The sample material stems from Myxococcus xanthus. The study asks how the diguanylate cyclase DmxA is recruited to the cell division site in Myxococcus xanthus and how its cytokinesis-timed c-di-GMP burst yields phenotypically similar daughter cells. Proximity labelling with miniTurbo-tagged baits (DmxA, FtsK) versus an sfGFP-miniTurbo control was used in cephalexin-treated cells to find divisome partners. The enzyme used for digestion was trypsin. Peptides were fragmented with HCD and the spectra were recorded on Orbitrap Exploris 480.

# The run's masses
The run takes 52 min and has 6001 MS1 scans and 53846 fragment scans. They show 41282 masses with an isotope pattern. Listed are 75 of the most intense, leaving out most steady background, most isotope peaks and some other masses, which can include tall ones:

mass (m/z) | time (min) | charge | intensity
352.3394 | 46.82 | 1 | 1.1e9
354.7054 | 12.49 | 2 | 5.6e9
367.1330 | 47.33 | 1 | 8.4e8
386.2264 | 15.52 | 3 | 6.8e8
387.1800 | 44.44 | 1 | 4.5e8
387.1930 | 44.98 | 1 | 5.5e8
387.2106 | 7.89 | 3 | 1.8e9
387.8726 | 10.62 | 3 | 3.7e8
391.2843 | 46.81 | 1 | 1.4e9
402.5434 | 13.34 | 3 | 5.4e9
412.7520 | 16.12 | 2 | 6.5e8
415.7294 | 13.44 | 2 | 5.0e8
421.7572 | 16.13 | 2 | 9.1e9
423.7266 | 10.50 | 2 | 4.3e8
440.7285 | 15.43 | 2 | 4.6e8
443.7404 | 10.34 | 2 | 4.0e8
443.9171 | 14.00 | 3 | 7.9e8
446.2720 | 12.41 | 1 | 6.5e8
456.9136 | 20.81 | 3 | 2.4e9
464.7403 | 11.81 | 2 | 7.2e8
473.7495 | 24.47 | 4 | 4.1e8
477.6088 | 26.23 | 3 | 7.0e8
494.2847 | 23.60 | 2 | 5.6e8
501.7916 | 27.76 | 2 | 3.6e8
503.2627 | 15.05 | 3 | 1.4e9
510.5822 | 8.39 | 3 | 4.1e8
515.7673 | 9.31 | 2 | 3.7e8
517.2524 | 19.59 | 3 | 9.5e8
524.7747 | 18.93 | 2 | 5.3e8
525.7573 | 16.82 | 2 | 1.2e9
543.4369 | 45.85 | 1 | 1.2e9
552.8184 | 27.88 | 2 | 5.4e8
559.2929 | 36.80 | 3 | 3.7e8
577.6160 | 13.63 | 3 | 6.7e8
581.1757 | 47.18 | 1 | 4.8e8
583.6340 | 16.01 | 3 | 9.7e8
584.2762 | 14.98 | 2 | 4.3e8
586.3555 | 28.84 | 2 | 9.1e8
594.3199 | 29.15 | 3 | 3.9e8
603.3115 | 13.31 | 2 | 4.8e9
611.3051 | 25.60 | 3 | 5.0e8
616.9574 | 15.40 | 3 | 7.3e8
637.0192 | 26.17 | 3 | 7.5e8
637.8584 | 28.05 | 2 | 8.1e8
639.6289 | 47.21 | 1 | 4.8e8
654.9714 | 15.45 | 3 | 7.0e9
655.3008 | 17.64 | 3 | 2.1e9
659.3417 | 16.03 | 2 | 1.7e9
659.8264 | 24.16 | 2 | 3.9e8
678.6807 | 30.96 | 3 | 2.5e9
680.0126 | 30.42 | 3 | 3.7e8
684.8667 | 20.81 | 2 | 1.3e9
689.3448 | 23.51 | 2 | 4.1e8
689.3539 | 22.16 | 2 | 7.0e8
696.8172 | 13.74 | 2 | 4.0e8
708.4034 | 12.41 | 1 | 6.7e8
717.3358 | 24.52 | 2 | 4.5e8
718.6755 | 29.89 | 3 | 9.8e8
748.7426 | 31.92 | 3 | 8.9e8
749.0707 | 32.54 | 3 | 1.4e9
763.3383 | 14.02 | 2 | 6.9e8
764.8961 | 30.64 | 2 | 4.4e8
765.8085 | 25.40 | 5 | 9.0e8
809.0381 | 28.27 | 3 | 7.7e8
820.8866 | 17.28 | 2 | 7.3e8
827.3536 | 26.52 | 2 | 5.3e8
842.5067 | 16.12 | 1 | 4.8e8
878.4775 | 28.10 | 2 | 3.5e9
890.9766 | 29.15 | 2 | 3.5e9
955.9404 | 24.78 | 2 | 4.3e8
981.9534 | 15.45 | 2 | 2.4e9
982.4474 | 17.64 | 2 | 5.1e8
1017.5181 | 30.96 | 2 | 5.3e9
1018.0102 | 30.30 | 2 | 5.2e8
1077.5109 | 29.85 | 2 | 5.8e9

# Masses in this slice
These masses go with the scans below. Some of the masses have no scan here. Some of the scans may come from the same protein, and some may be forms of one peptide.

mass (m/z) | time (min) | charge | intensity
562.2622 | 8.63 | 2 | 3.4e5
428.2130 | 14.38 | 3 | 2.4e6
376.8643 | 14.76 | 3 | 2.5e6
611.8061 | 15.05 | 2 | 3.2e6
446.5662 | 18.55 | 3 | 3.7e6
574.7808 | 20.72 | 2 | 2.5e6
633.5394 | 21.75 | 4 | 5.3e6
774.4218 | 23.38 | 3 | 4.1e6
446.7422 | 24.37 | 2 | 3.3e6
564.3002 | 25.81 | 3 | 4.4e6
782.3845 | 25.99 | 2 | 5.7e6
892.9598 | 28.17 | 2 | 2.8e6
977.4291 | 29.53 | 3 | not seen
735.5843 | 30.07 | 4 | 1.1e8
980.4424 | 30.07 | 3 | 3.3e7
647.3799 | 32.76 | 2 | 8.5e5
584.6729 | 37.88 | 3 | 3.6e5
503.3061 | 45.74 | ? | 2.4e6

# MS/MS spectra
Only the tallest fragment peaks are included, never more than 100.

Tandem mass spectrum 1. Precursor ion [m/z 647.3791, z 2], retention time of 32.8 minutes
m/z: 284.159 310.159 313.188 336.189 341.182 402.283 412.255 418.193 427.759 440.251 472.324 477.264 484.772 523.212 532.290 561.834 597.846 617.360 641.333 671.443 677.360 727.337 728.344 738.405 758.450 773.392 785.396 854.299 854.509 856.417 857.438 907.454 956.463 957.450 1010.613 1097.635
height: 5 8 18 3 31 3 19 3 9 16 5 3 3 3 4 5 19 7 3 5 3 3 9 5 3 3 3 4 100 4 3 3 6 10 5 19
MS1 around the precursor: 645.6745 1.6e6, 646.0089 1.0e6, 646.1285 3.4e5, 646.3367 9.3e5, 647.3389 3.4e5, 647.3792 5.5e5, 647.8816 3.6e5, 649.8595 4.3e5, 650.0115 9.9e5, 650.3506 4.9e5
Marked peaks: 472.324: y4, 854.509: y8, 427.759: y8²⁺, 1010.613: y10, 1097.635: y11, 597.846: y12²⁺, 284.159: b3, 341.182: b4, 440.251: b5, 313.188: a4, 412.255: a5
Candidate: VPSGVPGLDALLR
Probability: 99%
Not ruled out: -
Protein: non-specific serine/threonine protein kinase (BHS09_35880, A0AAE6KVX2)

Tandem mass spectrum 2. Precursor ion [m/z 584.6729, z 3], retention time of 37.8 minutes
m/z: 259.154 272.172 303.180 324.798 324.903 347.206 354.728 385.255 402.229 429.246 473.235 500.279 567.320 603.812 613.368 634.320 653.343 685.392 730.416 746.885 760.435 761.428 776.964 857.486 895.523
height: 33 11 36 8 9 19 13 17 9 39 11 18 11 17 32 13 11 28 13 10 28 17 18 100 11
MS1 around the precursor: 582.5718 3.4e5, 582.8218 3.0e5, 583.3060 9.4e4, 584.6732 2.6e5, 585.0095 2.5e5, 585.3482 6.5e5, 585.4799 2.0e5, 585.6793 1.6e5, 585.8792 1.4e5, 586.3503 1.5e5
Marked peaks: 272.172: y2, 385.255: y3, 500.279: y4, 613.368: y5, 760.435: y6, 857.486: y7, 429.246: y7²⁺, 685.392: b7, 895.523: b9, 473.235: int(PFID)
Candidate: GKDAISIPIPFIDIPR
Probability: 90%
Not ruled out: -
Protein: DUF444 family protein (BHS09_29140, A0A4Y6APH9)

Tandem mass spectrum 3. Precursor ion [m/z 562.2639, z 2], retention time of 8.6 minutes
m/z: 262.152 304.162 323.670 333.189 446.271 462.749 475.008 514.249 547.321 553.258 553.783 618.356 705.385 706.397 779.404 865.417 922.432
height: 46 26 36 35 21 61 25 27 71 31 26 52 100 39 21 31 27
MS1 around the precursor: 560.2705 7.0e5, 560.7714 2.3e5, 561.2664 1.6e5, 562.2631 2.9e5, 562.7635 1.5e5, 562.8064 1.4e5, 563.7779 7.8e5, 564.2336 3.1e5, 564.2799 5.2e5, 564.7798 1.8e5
Marked peaks: 333.189: y3, 446.271: y4, 547.321: y5, 618.356: y6, 705.385: y7, 865.417: y8, 922.432: y9, 553.258: prec-H2O²⁺
Candidate: GGSGC[Carbamidomethyl]SATISAR
Probability: 99%
Not ruled out: -
Protein: Protease B (prtB, O53982)

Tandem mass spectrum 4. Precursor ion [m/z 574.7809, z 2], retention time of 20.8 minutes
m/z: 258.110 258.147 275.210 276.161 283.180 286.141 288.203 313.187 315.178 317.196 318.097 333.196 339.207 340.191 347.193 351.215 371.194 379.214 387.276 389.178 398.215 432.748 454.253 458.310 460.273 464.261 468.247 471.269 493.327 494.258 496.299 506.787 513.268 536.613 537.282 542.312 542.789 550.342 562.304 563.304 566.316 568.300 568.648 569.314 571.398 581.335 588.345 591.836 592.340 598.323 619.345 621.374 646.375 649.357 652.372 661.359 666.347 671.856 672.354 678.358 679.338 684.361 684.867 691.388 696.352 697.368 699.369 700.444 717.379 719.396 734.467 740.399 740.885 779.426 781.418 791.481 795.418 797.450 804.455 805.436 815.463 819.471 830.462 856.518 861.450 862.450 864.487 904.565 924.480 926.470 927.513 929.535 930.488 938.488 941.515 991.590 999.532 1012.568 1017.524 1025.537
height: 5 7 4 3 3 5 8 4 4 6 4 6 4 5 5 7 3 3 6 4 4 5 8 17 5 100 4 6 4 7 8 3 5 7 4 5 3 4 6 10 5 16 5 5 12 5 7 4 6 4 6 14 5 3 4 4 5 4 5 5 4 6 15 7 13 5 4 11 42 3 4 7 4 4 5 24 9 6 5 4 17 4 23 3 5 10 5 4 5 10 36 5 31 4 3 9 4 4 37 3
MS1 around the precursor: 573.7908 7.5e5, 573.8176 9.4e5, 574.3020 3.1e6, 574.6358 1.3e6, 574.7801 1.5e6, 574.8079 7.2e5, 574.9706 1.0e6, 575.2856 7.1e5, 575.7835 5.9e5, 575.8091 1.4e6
Marked peaks: 288.203: y2, 387.276: y3, 458.310: y4, 571.398: y5, 700.444: y6, 815.463: y7, 930.488: y8, 1017.524: y9, 797.450: y7-H2O
Candidate: MSDDELAVIR
Probability: 90%
Not ruled out: -
Protein: Macrolide ABC transporter ATP-binding protein (BHS09_20540, A0AAE6G1R5)
Likely interfering peptide: LAGHFASLEVQNHAAR, charge 3, m/z 574.30; its peaks: 317.196: y3, 454.253: y4, 568.300: y5, 696.352: y6, 795.418: y7, 926.470: b9

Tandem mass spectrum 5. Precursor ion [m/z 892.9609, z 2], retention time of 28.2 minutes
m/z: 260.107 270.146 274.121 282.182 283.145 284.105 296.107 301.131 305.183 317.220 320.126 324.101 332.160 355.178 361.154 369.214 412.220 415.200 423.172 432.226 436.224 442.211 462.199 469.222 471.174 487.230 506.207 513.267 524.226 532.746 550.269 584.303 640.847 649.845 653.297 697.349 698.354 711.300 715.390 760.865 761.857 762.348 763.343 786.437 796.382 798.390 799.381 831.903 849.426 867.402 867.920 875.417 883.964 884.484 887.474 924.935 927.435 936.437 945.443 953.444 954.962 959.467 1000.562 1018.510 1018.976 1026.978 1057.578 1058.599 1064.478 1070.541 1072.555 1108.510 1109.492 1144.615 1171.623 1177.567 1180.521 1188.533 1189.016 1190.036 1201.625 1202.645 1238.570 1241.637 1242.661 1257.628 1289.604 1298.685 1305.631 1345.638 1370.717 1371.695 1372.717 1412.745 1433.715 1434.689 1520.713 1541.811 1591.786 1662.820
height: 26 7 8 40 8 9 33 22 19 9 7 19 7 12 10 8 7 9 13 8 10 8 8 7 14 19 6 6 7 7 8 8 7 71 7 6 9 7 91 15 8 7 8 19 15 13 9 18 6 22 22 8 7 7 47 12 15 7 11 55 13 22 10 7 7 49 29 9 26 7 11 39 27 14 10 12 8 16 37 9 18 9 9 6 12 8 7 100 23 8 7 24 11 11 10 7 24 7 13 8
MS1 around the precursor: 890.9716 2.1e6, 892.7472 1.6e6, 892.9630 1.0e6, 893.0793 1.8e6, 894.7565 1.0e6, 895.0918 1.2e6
Marked peaks: 715.390: y7, 786.437: y8, 887.474: y9, 1000.562: y10, 1057.578: y11, 1144.615: y12, 1201.625: y13, 1298.685: y14, 649.845: y14²⁺, 1412.745: y15, 487.230: b4, 1070.541: b11, 698.354: y7-NH3, 640.847: y14-H2O²⁺, 355.178: b3-H2O, 469.222: b4-H2O, 711.300: b7-NH3, 883.964: prec-H2O²⁺, 270.146: int(TAP), 412.220: int(PGSGI), 513.267: int(PGSGIT)
Candidate: VSWNPGSGITAPPFAAGR
Probability: 99%
Not ruled out: -
Protein: Dehydrogenase (BHS09_18580, A0AAE6KT32)
Likely interfering peptide: VTVC[Carbamidomethyl]YFGDAAASQGALHETFNMASK, charge 3, m/z 892.41; its peaks: 305.183: y3, 436.224: y4, 550.269: y5, 1064.478: y9, 1177.567: y10, 1305.631: y12, 1520.713: y14

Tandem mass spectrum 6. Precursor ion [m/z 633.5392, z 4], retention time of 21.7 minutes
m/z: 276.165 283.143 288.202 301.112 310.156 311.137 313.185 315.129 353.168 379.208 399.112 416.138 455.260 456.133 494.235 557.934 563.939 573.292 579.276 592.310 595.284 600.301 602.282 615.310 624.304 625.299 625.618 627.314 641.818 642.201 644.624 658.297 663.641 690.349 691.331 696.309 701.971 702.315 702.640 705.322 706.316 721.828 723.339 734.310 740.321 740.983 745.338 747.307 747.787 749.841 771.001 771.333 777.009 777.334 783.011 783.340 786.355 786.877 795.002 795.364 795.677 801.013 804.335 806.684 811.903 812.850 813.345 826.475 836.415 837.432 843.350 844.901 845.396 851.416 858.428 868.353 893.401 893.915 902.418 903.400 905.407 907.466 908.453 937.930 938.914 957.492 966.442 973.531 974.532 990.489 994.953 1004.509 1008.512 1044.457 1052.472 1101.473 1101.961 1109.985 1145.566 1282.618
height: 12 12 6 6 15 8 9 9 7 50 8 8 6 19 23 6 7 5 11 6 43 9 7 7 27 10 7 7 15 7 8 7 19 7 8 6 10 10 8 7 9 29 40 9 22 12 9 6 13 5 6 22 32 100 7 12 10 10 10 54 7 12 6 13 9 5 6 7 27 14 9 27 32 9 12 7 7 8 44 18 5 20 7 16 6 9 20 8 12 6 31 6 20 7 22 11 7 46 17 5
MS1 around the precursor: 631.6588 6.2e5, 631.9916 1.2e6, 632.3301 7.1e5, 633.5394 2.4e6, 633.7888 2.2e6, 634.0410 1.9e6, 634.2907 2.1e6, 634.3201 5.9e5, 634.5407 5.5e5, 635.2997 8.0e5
Marked peaks: 379.208: y3, 494.235: y4, 595.284: y5, 723.339: y6, 836.415: y7, 907.466: y8, 1008.512: y9, 1145.566: y10, 573.292: y10²⁺, 1282.618: y11, 641.818: y11²⁺, 721.828: y12²⁺, 795.364: y13²⁺, 844.901: y14²⁺, 902.418: y15²⁺, 937.930: y16²⁺, 625.618: y16³⁺, 966.442: y17²⁺, 644.624: y17³⁺, 994.953: y18²⁺, 663.641: y18³⁺, 1052.472: y19²⁺, 701.971: y19³⁺, 1109.985: y20²⁺, 740.321: y20³⁺, 783.011: y21³⁺, 806.684: y22³⁺, 313.185: b3, 843.350: b9, 812.850: b15²⁺, 786.355: b22³⁺, 705.322: y6-H2O, 706.316: y6-NH3, 353.168: y6-H2O²⁺, 990.489: y9-H2O, 893.401: y15-H2O²⁺, 893.915: y15-NH3²⁺, 1101.473: y20-NH3²⁺, 804.335: b15-NH3²⁺, 301.112: int(DGGA), 315.129: int(AQD), 416.138: int(QDDG), 783.340: y21³⁺ isotope, 813.345: b15²⁺ isotope, 845.396: y14²⁺ isotope
Candidate: IAQDDGGADVFC[Carbamidomethyl]HHTAIQTDGFR
Probability: 99%
Not ruled out: -
Protein: Cold-shock protein (cspA, Q9ZFK9)

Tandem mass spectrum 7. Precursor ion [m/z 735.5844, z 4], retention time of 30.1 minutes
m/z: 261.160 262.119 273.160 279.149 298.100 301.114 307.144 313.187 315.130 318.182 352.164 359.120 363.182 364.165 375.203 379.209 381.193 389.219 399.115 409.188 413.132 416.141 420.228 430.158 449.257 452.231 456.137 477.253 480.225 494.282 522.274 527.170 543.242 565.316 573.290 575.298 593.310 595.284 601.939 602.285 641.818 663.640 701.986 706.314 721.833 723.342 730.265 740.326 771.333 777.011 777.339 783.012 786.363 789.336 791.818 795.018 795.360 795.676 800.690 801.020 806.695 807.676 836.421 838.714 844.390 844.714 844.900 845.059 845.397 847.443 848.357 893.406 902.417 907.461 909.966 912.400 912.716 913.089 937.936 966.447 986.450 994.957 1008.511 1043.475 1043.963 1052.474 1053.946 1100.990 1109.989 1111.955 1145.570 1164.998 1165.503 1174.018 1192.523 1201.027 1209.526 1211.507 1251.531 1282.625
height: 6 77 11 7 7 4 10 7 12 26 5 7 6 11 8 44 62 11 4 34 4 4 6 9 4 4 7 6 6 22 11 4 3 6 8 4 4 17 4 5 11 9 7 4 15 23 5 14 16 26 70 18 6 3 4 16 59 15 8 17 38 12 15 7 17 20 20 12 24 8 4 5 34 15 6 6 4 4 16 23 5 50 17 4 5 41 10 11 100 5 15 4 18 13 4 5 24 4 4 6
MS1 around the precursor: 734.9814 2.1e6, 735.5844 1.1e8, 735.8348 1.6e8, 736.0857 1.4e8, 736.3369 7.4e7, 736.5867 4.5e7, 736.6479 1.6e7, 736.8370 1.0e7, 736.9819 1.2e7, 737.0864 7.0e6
Against scan 6, the neutral mass is about 408.18 Da heavier. The peaks in common include that scan's y18²⁺, y18³⁺, y19²⁺, y19³⁺, y20²⁺, y20³⁺, y21³⁺ and y22³⁺. Shifted by that mass: that scan's b9 to 1251.531 (b13 here).
Marked peaks: 379.209: y3, 595.284: y5, 723.342: y6, 836.421: y7, 907.461: y8, 1008.511: y9, 1145.570: y10, 573.290: y10²⁺, 1282.625: y11, 641.818: y11²⁺, 721.833: y12²⁺, 795.360: y13²⁺, 844.900: y14²⁺, 902.417: y15²⁺, 601.939: y15³⁺, 937.936: y16²⁺, 966.447: y17²⁺, 994.957: y18²⁺, 663.640: y18³⁺, 1052.474: y19²⁺, 701.986: y19³⁺, 1109.989: y20²⁺, 740.326: y20³⁺, 1174.018: y21²⁺, 783.012: y21³⁺, 1209.526: y22²⁺, 806.695: y22³⁺, 844.390: y23³⁺, 893.406: y24³⁺, 262.119: b3, 409.188: b4, 522.274: b5, 593.310: b6, 1251.531: b13, 706.314: y6-NH3, 786.363: y13-H2O²⁺, 986.450: y18-NH3²⁺, 1043.475: y19-H2O²⁺, 1043.963: y19-NH3²⁺, 1100.990: y20-H2O²⁺, 1164.998: y21-H2O²⁺, 1165.503: y21-NH3²⁺, 1201.027: y22-NH3²⁺, 575.298: b6-H2O, 381.193: a4, 565.316: a6, 261.160: int(FI), 301.114: int(DGGA), 313.187: int(IAQ), 315.130: int(AQD), 318.182: int(GFI), 352.164: int(FGF), 359.120: int(QDD), 389.219: int(GFIA), 416.141: int(QDDG), 430.158: int(AQDD), 845.397: y14²⁺ isotope
Candidate: GFGFIAQDDGGADVFC[Carbamidomethyl]HHTAIQTDGFR
Probability: 99%
Not ruled out: -
Protein: Cold-shock protein (cspA, Q9ZFK9)

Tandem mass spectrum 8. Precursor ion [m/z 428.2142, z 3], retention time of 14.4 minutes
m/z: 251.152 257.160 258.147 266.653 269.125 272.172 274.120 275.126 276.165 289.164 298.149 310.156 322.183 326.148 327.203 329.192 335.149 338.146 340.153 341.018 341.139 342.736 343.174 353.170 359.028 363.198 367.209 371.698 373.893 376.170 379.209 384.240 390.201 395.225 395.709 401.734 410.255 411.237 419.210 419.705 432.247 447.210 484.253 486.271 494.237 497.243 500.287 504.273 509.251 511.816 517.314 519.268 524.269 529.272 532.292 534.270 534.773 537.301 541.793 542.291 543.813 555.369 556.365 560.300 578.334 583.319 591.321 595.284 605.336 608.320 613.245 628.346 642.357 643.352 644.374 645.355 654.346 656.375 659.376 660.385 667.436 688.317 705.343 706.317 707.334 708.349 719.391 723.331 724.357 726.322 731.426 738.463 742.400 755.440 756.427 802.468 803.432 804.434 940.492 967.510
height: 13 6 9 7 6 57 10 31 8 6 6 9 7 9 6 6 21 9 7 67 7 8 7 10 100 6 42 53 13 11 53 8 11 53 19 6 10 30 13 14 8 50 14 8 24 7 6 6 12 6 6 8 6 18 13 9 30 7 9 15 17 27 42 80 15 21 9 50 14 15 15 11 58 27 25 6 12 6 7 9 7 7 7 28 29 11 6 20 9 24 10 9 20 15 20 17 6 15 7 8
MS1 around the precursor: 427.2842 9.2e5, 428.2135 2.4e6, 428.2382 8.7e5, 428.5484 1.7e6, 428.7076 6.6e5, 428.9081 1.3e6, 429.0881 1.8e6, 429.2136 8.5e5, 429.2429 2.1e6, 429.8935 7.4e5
Against scan 6, the neutral mass is about 1248.51 Da lighter. The peaks in common include that scan's y3, y4, y5 and y6.
Marked peaks: 322.183: y2, 379.209: y3, 494.237: y4, 595.284: y5, 298.149: y5²⁺, 723.331: y6, 275.126: b2, 376.170: b3, 447.210: b4, 560.300: b5, 705.343: y6-H2O, 706.317: y6-NH3, 353.170: y6-H2O²⁺, 542.291: b5-H2O
Candidate: HHTAIQTDGFR
Probability: 99%
Not ruled out: -
Protein: Cold-shock protein (cspA, Q9ZFK9)

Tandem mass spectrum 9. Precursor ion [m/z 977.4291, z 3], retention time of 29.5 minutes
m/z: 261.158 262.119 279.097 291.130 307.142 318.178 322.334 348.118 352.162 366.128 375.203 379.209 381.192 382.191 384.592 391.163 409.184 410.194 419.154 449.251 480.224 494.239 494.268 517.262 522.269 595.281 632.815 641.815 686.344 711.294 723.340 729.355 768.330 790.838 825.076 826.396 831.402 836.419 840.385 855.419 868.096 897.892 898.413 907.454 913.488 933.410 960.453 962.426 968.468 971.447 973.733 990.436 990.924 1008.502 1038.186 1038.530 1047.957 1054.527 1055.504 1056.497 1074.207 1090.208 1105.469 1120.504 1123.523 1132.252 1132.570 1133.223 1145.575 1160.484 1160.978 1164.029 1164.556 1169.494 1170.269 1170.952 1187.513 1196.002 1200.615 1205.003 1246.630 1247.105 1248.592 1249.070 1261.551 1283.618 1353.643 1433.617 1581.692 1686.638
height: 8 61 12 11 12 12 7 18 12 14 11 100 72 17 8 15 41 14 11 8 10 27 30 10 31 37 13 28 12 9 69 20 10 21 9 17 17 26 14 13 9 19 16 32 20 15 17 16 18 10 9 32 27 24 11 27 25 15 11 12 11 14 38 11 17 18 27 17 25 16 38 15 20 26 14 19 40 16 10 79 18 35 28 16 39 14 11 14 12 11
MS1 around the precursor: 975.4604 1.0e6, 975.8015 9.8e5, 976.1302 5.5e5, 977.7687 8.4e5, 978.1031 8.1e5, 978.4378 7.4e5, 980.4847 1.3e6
Against scan 7, this peptide measures about 9.04 Da lighter. Shared peaks include scan 7's y3, y5, y6, y7, y8, y9, y10 and y11²⁺. Moved by the same mass, divided by the ion's charge: scan 7's y13²⁺ to 790.838, y14²⁺ to 840.385, y15²⁺ to 897.892, y16²⁺ to 933.410, y18²⁺ to 990.436.
Marked peaks: 379.209: y3, 494.239: y4, 595.281: y5, 723.340: y6, 836.419: y7, 907.454: y8, 1008.502: y9, 1145.575: y10, 641.815: y11²⁺, 1433.617: y12, 790.838: y13²⁺, 840.385: y14²⁺, 897.892: y15²⁺, 933.410: y16²⁺, 990.436: y18²⁺, 1047.957: y19²⁺, 1105.469: y20²⁺, 1169.494: y21²⁺, 1205.003: y22²⁺, 1261.551: y23²⁺, 262.119: b3, 409.184: b4, 522.269: b5, 632.815: y11-H2O²⁺, 1160.484: y21-H2O²⁺, 1160.978: y21-NH3²⁺, 1196.002: y22-H2O²⁺, 381.192: a4, 971.447: prec-H2O³⁺, 261.158: int(FI), 318.178: int(GFI), 352.162: int(FGF)
Candidate: GFGFIAQDDGGADVFC[Trioxidation]HHTAIQTDGFR
Probability: 90%
Not ruled out: -
Protein: Cold-shock protein (cspA, Q9ZFK9)

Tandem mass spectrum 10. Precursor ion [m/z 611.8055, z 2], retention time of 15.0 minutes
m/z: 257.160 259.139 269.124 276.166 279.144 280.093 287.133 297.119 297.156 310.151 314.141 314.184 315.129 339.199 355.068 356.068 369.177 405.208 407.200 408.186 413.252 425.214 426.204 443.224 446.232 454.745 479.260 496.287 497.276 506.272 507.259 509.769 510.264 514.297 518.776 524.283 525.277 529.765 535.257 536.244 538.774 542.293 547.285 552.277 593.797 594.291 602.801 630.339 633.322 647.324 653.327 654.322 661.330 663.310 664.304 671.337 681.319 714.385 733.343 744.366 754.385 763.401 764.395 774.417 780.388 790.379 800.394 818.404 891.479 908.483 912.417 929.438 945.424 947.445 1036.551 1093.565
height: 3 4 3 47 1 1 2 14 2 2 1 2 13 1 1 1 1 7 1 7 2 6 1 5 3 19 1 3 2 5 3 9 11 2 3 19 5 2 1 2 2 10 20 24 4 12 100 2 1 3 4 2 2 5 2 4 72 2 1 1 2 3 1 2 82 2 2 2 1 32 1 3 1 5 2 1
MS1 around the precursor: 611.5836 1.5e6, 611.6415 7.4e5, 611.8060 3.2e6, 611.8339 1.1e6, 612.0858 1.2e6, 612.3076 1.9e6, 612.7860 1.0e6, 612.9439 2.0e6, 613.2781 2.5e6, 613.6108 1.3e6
Marked peaks: 276.166: y2, 405.208: y3, 552.277: y4, 681.319: y5, 780.388: y6, 908.483: y7, 454.745: y7²⁺, 1036.551: y8, 518.776: y8²⁺, 1093.565: y9, 547.285: y9²⁺, 315.129: b3, 443.224: b4, 542.293: b5, 671.337: b6, 818.404: b7, 947.445: b8, 259.139: y2-NH3, 663.310: y5-H2O, 446.232: y7-NH3²⁺, 509.769: y8-H2O²⁺, 510.264: y8-NH3²⁺, 538.774: y9-NH3²⁺, 297.119: b3-H2O, 425.214: b4-H2O, 524.283: b5-H2O, 653.327: b6-H2O, 800.394: b7-H2O, 929.438: b8-H2O, 287.133: a3, 514.297: a5, 602.801: prec-H2O²⁺, 257.160: int(QK), 314.184: int(GQK), 413.252: int(GQKV)
Candidate: EGQKVEFETR
Probability: 99%
Not ruled out: -
Protein: Cold-shock protein (cspA, Q9ZFK9)

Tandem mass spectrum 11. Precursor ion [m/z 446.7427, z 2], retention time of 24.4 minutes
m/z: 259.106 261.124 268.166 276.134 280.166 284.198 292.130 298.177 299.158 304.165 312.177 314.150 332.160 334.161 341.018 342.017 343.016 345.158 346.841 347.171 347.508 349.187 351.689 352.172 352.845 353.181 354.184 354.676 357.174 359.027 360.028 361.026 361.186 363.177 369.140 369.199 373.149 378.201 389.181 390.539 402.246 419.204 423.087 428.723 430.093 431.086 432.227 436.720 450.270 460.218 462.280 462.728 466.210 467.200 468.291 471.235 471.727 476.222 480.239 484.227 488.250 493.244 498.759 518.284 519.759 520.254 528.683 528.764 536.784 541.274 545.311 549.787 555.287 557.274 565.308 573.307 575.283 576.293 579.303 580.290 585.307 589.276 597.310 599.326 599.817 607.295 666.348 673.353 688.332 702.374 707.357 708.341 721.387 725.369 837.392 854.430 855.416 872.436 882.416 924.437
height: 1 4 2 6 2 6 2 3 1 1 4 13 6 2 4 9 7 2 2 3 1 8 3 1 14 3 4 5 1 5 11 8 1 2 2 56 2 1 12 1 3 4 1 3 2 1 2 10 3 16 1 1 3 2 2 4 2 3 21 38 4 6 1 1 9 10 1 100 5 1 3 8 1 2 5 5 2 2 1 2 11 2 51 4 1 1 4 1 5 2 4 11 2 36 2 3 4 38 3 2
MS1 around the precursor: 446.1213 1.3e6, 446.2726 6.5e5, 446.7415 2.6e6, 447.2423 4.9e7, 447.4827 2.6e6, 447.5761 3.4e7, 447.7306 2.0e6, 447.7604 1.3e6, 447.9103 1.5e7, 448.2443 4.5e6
Marked peaks: -
Candidate: no confident match
Several fragments fit a peptide of similar m/z: VALPSFQLDGHR, charge 3, m/z 447.24; its peaks: 284.198: b3, 312.177: y2, 369.199: y3, 484.227: y4, 597.310: y5, 725.369: y6, 872.436: y7

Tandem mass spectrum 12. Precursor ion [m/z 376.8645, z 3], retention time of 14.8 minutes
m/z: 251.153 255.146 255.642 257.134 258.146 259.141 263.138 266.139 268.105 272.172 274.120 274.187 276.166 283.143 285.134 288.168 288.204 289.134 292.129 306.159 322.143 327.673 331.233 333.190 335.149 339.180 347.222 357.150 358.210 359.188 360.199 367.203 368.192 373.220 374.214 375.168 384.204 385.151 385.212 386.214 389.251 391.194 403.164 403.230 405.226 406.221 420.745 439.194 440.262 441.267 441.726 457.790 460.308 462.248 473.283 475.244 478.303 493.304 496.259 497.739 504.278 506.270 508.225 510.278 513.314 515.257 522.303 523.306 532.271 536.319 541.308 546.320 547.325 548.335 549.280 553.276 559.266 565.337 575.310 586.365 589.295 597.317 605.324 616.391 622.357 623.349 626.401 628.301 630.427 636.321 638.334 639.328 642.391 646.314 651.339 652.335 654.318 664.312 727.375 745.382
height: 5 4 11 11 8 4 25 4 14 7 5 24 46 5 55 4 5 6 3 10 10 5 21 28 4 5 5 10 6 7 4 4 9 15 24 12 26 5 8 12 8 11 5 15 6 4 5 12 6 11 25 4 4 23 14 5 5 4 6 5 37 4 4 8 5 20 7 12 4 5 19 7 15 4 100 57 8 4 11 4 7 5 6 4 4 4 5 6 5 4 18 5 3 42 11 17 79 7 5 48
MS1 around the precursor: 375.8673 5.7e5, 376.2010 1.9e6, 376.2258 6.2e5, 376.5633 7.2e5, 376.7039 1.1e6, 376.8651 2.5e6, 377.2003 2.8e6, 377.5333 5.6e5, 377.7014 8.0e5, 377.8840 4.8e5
Marked peaks: 274.187: y2, 403.230: y3, 532.271: y4, 589.295: y5, 646.314: y6, 745.382: y7, 441.726: y8²⁺, 515.257: y9²⁺, 384.204: b3, 597.317: b6, 385.212: y3-H2O, 628.301: y6-H2O, 727.375: y7-H2O
Candidate: VFHVGGEEVR
Probability: 99%
Not ruled out: -
Protein: Macrolide ABC transporter ATP-binding protein (BHS09_20540, A0AAE6G1R5)
Likely interfering peptide: ARDVVIVGAAR, charge 3, m/z 376.23; its peaks: 374.214: y4, 473.283: y5, 541.308: b5, 586.365: y6

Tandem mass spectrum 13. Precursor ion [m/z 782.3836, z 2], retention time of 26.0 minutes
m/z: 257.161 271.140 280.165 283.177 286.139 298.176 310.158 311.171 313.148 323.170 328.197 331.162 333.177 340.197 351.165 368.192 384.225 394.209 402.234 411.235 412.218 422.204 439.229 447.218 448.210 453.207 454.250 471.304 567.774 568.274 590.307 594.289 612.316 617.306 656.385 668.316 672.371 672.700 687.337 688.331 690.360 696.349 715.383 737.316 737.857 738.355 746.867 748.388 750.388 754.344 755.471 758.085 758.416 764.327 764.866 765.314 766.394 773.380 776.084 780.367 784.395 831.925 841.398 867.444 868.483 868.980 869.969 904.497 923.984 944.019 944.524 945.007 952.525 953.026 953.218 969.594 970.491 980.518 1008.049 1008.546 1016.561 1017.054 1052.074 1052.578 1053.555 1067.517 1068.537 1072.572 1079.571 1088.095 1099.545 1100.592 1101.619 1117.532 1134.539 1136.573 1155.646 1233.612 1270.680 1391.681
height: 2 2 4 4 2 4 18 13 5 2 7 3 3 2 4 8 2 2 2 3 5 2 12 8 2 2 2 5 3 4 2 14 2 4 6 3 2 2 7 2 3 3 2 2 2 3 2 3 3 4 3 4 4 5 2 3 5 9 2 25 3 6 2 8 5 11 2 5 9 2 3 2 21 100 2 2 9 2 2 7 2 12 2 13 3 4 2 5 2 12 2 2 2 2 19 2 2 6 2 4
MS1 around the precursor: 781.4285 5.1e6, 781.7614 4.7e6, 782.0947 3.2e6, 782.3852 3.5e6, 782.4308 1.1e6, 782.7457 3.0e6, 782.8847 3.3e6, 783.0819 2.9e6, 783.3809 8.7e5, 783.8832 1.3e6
Marked peaks: 333.177: y3, 447.218: y4, 594.289: y5, 780.367: y6, 1134.539: y7, 567.774: y7²⁺, 1233.612: y8, 617.306: y8²⁺, 1391.681: y10, 696.349: y10²⁺, 746.867: y11²⁺, 331.162: b4, 784.395: b6, 970.491: b7, 687.337: y10-H2O²⁺, 737.857: y11-H2O²⁺, 738.355: y11-NH3²⁺, 313.148: b4-H2O, 412.218: b5-H2O, 766.394: b6-H2O, 1099.545: b8-H2O, 773.380: prec-H2O²⁺, 612.316: int(GTVK[Biotin]), 688.331: int(K[Biotin]WF), 568.274: y7²⁺ isotope
Candidate: ATGTVK[Biotin]WFNDAK
Probability: 90%
Not ruled out: -
Protein: Cold-shock protein (cspA, Q9ZFK9)

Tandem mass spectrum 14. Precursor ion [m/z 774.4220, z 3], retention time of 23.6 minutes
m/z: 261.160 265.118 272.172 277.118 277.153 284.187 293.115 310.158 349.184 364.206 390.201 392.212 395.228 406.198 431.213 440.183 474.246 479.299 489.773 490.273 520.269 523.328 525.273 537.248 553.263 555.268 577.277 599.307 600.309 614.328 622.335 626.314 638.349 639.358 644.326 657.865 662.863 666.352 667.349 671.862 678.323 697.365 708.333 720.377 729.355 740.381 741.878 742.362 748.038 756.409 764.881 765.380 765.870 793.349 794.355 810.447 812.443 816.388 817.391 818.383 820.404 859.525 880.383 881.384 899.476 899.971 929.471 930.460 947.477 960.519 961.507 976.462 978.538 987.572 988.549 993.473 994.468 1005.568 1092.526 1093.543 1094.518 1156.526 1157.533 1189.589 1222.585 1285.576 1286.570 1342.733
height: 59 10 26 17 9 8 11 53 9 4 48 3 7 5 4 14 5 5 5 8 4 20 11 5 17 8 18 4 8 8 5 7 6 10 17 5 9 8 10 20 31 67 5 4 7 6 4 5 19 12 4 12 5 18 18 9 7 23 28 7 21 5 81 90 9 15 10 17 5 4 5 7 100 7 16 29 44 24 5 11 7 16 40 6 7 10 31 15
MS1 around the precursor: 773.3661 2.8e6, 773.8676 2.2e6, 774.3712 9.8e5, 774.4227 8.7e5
Marked peaks: -
Candidate: unknown
Several fragments fit a peptide of similar m/z: LFEYLSDTGTM[Oxidation]PR, charge 2, m/z 773.37; its peaks: 261.160: b2, 272.172: y2, 390.201: b3, 553.263: b4, 577.277: y5, 666.352: b5, 678.323: y6, 793.349: y7, 880.383: y8, 993.473: y9, 1156.526: y10, 1285.576: y11

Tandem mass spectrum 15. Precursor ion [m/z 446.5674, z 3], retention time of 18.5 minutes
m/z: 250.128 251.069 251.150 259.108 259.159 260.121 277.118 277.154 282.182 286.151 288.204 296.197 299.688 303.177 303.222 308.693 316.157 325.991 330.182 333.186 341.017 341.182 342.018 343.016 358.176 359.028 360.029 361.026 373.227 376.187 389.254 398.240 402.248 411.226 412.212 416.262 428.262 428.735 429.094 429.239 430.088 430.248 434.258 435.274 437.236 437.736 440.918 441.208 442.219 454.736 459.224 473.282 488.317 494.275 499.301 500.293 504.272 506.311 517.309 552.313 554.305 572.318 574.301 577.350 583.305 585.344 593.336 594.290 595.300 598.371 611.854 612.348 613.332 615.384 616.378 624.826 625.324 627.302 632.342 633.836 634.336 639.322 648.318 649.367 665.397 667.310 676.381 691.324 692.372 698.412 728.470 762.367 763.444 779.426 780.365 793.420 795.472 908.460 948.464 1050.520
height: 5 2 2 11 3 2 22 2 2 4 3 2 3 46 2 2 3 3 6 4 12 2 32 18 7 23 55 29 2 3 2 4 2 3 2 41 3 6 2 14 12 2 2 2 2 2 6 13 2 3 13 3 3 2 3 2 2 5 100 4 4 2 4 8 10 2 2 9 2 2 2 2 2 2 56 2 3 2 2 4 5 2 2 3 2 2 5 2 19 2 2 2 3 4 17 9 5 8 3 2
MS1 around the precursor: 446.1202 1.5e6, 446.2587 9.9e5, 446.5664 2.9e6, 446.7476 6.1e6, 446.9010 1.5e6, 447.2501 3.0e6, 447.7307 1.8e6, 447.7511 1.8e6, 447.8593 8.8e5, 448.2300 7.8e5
Against scan 13, this peptide measures about 226.07 Da lighter. Recurring here: that scan's y5 and y6. Shifted by that mass, divided by the ion's charge: that scan's y7 to 908.460, y7²⁺ to 454.736, y8²⁺ to 504.272, y10²⁺ to 583.305, y11²⁺ to 633.836.
Marked peaks: 594.290: y5, 780.365: y6, 908.460: y7, 454.736: y7²⁺, 504.272: y8²⁺, 583.305: y10²⁺, 633.836: y11²⁺, 762.367: y6-H2O, 574.301: y10-H2O²⁺, 624.826: y11-H2O²⁺, 625.324: y11-NH3²⁺, 412.212: b5-H2O, 437.236: b8-H2O²⁺, 634.336: y11²⁺ isotope
Candidate: ATGTVKWFNDAK
Probability: 90%
Not ruled out: -
Protein: Cold-shock protein (cspA, Q9ZFK9)
Likely interfering peptide: EFVTLAGR, charge 2, m/z 446.75; its peaks: 277.118: b2, 303.177: y3, 376.187: b3, 416.262: y4, 517.309: y5, 616.378: y6, 763.444: y7

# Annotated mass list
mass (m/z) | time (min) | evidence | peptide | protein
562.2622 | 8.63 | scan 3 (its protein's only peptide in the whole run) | GGSGC[Carbamidomethyl]SATISAR | prtB (rests on one peptide)
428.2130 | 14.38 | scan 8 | HHTAIQTDGFR | cspA
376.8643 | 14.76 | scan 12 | VFHVGGEEVR | Macrolide ABC transporter ATP-binding protein (A0AAE6G1R5)
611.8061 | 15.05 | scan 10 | EGQKVEFETR | cspA
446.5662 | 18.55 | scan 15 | ATGTVKWFNDAK | cspA
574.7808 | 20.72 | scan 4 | MSDDELAVIR | Macrolide ABC transporter ATP-binding protein (A0AAE6G1R5)
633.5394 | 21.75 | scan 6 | IAQDDGGADVFC[Carbamidomethyl]HHTAIQTDGFR | cspA
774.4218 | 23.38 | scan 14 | no label | -
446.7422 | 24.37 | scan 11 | no label | -
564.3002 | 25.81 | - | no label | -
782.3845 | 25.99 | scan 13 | ATGTVK[Biotin]WFNDAK | cspA
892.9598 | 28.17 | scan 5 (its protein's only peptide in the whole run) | VSWNPGSGITAPPFAAGR | Dehydrogenase (A0AAE6KT32) (rests on one peptide)
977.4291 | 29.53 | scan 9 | GFGFIAQDDGGADVFC[Trioxidation]HHTAIQTDGFR | cspA
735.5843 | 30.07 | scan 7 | GFGFIAQDDGGADVFC[Carbamidomethyl]HHTAIQTDGFR | cspA
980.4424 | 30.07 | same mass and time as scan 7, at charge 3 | GFGFIAQDDGGADVFC[Carbamidomethyl]HHTAIQTDGFR | cspA
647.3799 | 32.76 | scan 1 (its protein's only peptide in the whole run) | VPSGVPGLDALLR | non-specific serine/threonine protein kinase (A0AAE6KVX2) (rests on one peptide)
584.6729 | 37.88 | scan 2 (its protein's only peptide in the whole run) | GKDAISIPIPFIDIPR | DUF444 family protein (A0A4Y6APH9) (rests on one peptide)
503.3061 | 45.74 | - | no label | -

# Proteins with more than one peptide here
- Scans 4 and 12: 2 peptides of Macrolide ABC transporter ATP-binding protein (BHS09_20540, A0AAE6G1R5). These scans cover residues 19-28 and 81-90 of its 250 residues.
- Scans 6, 7, 8, 9, 10, 13 and 15: 5 peptides of Cold-shock protein (cspA, Q9ZFK9). These scans cover residues 2-40 and 44-53 of its 68 residues.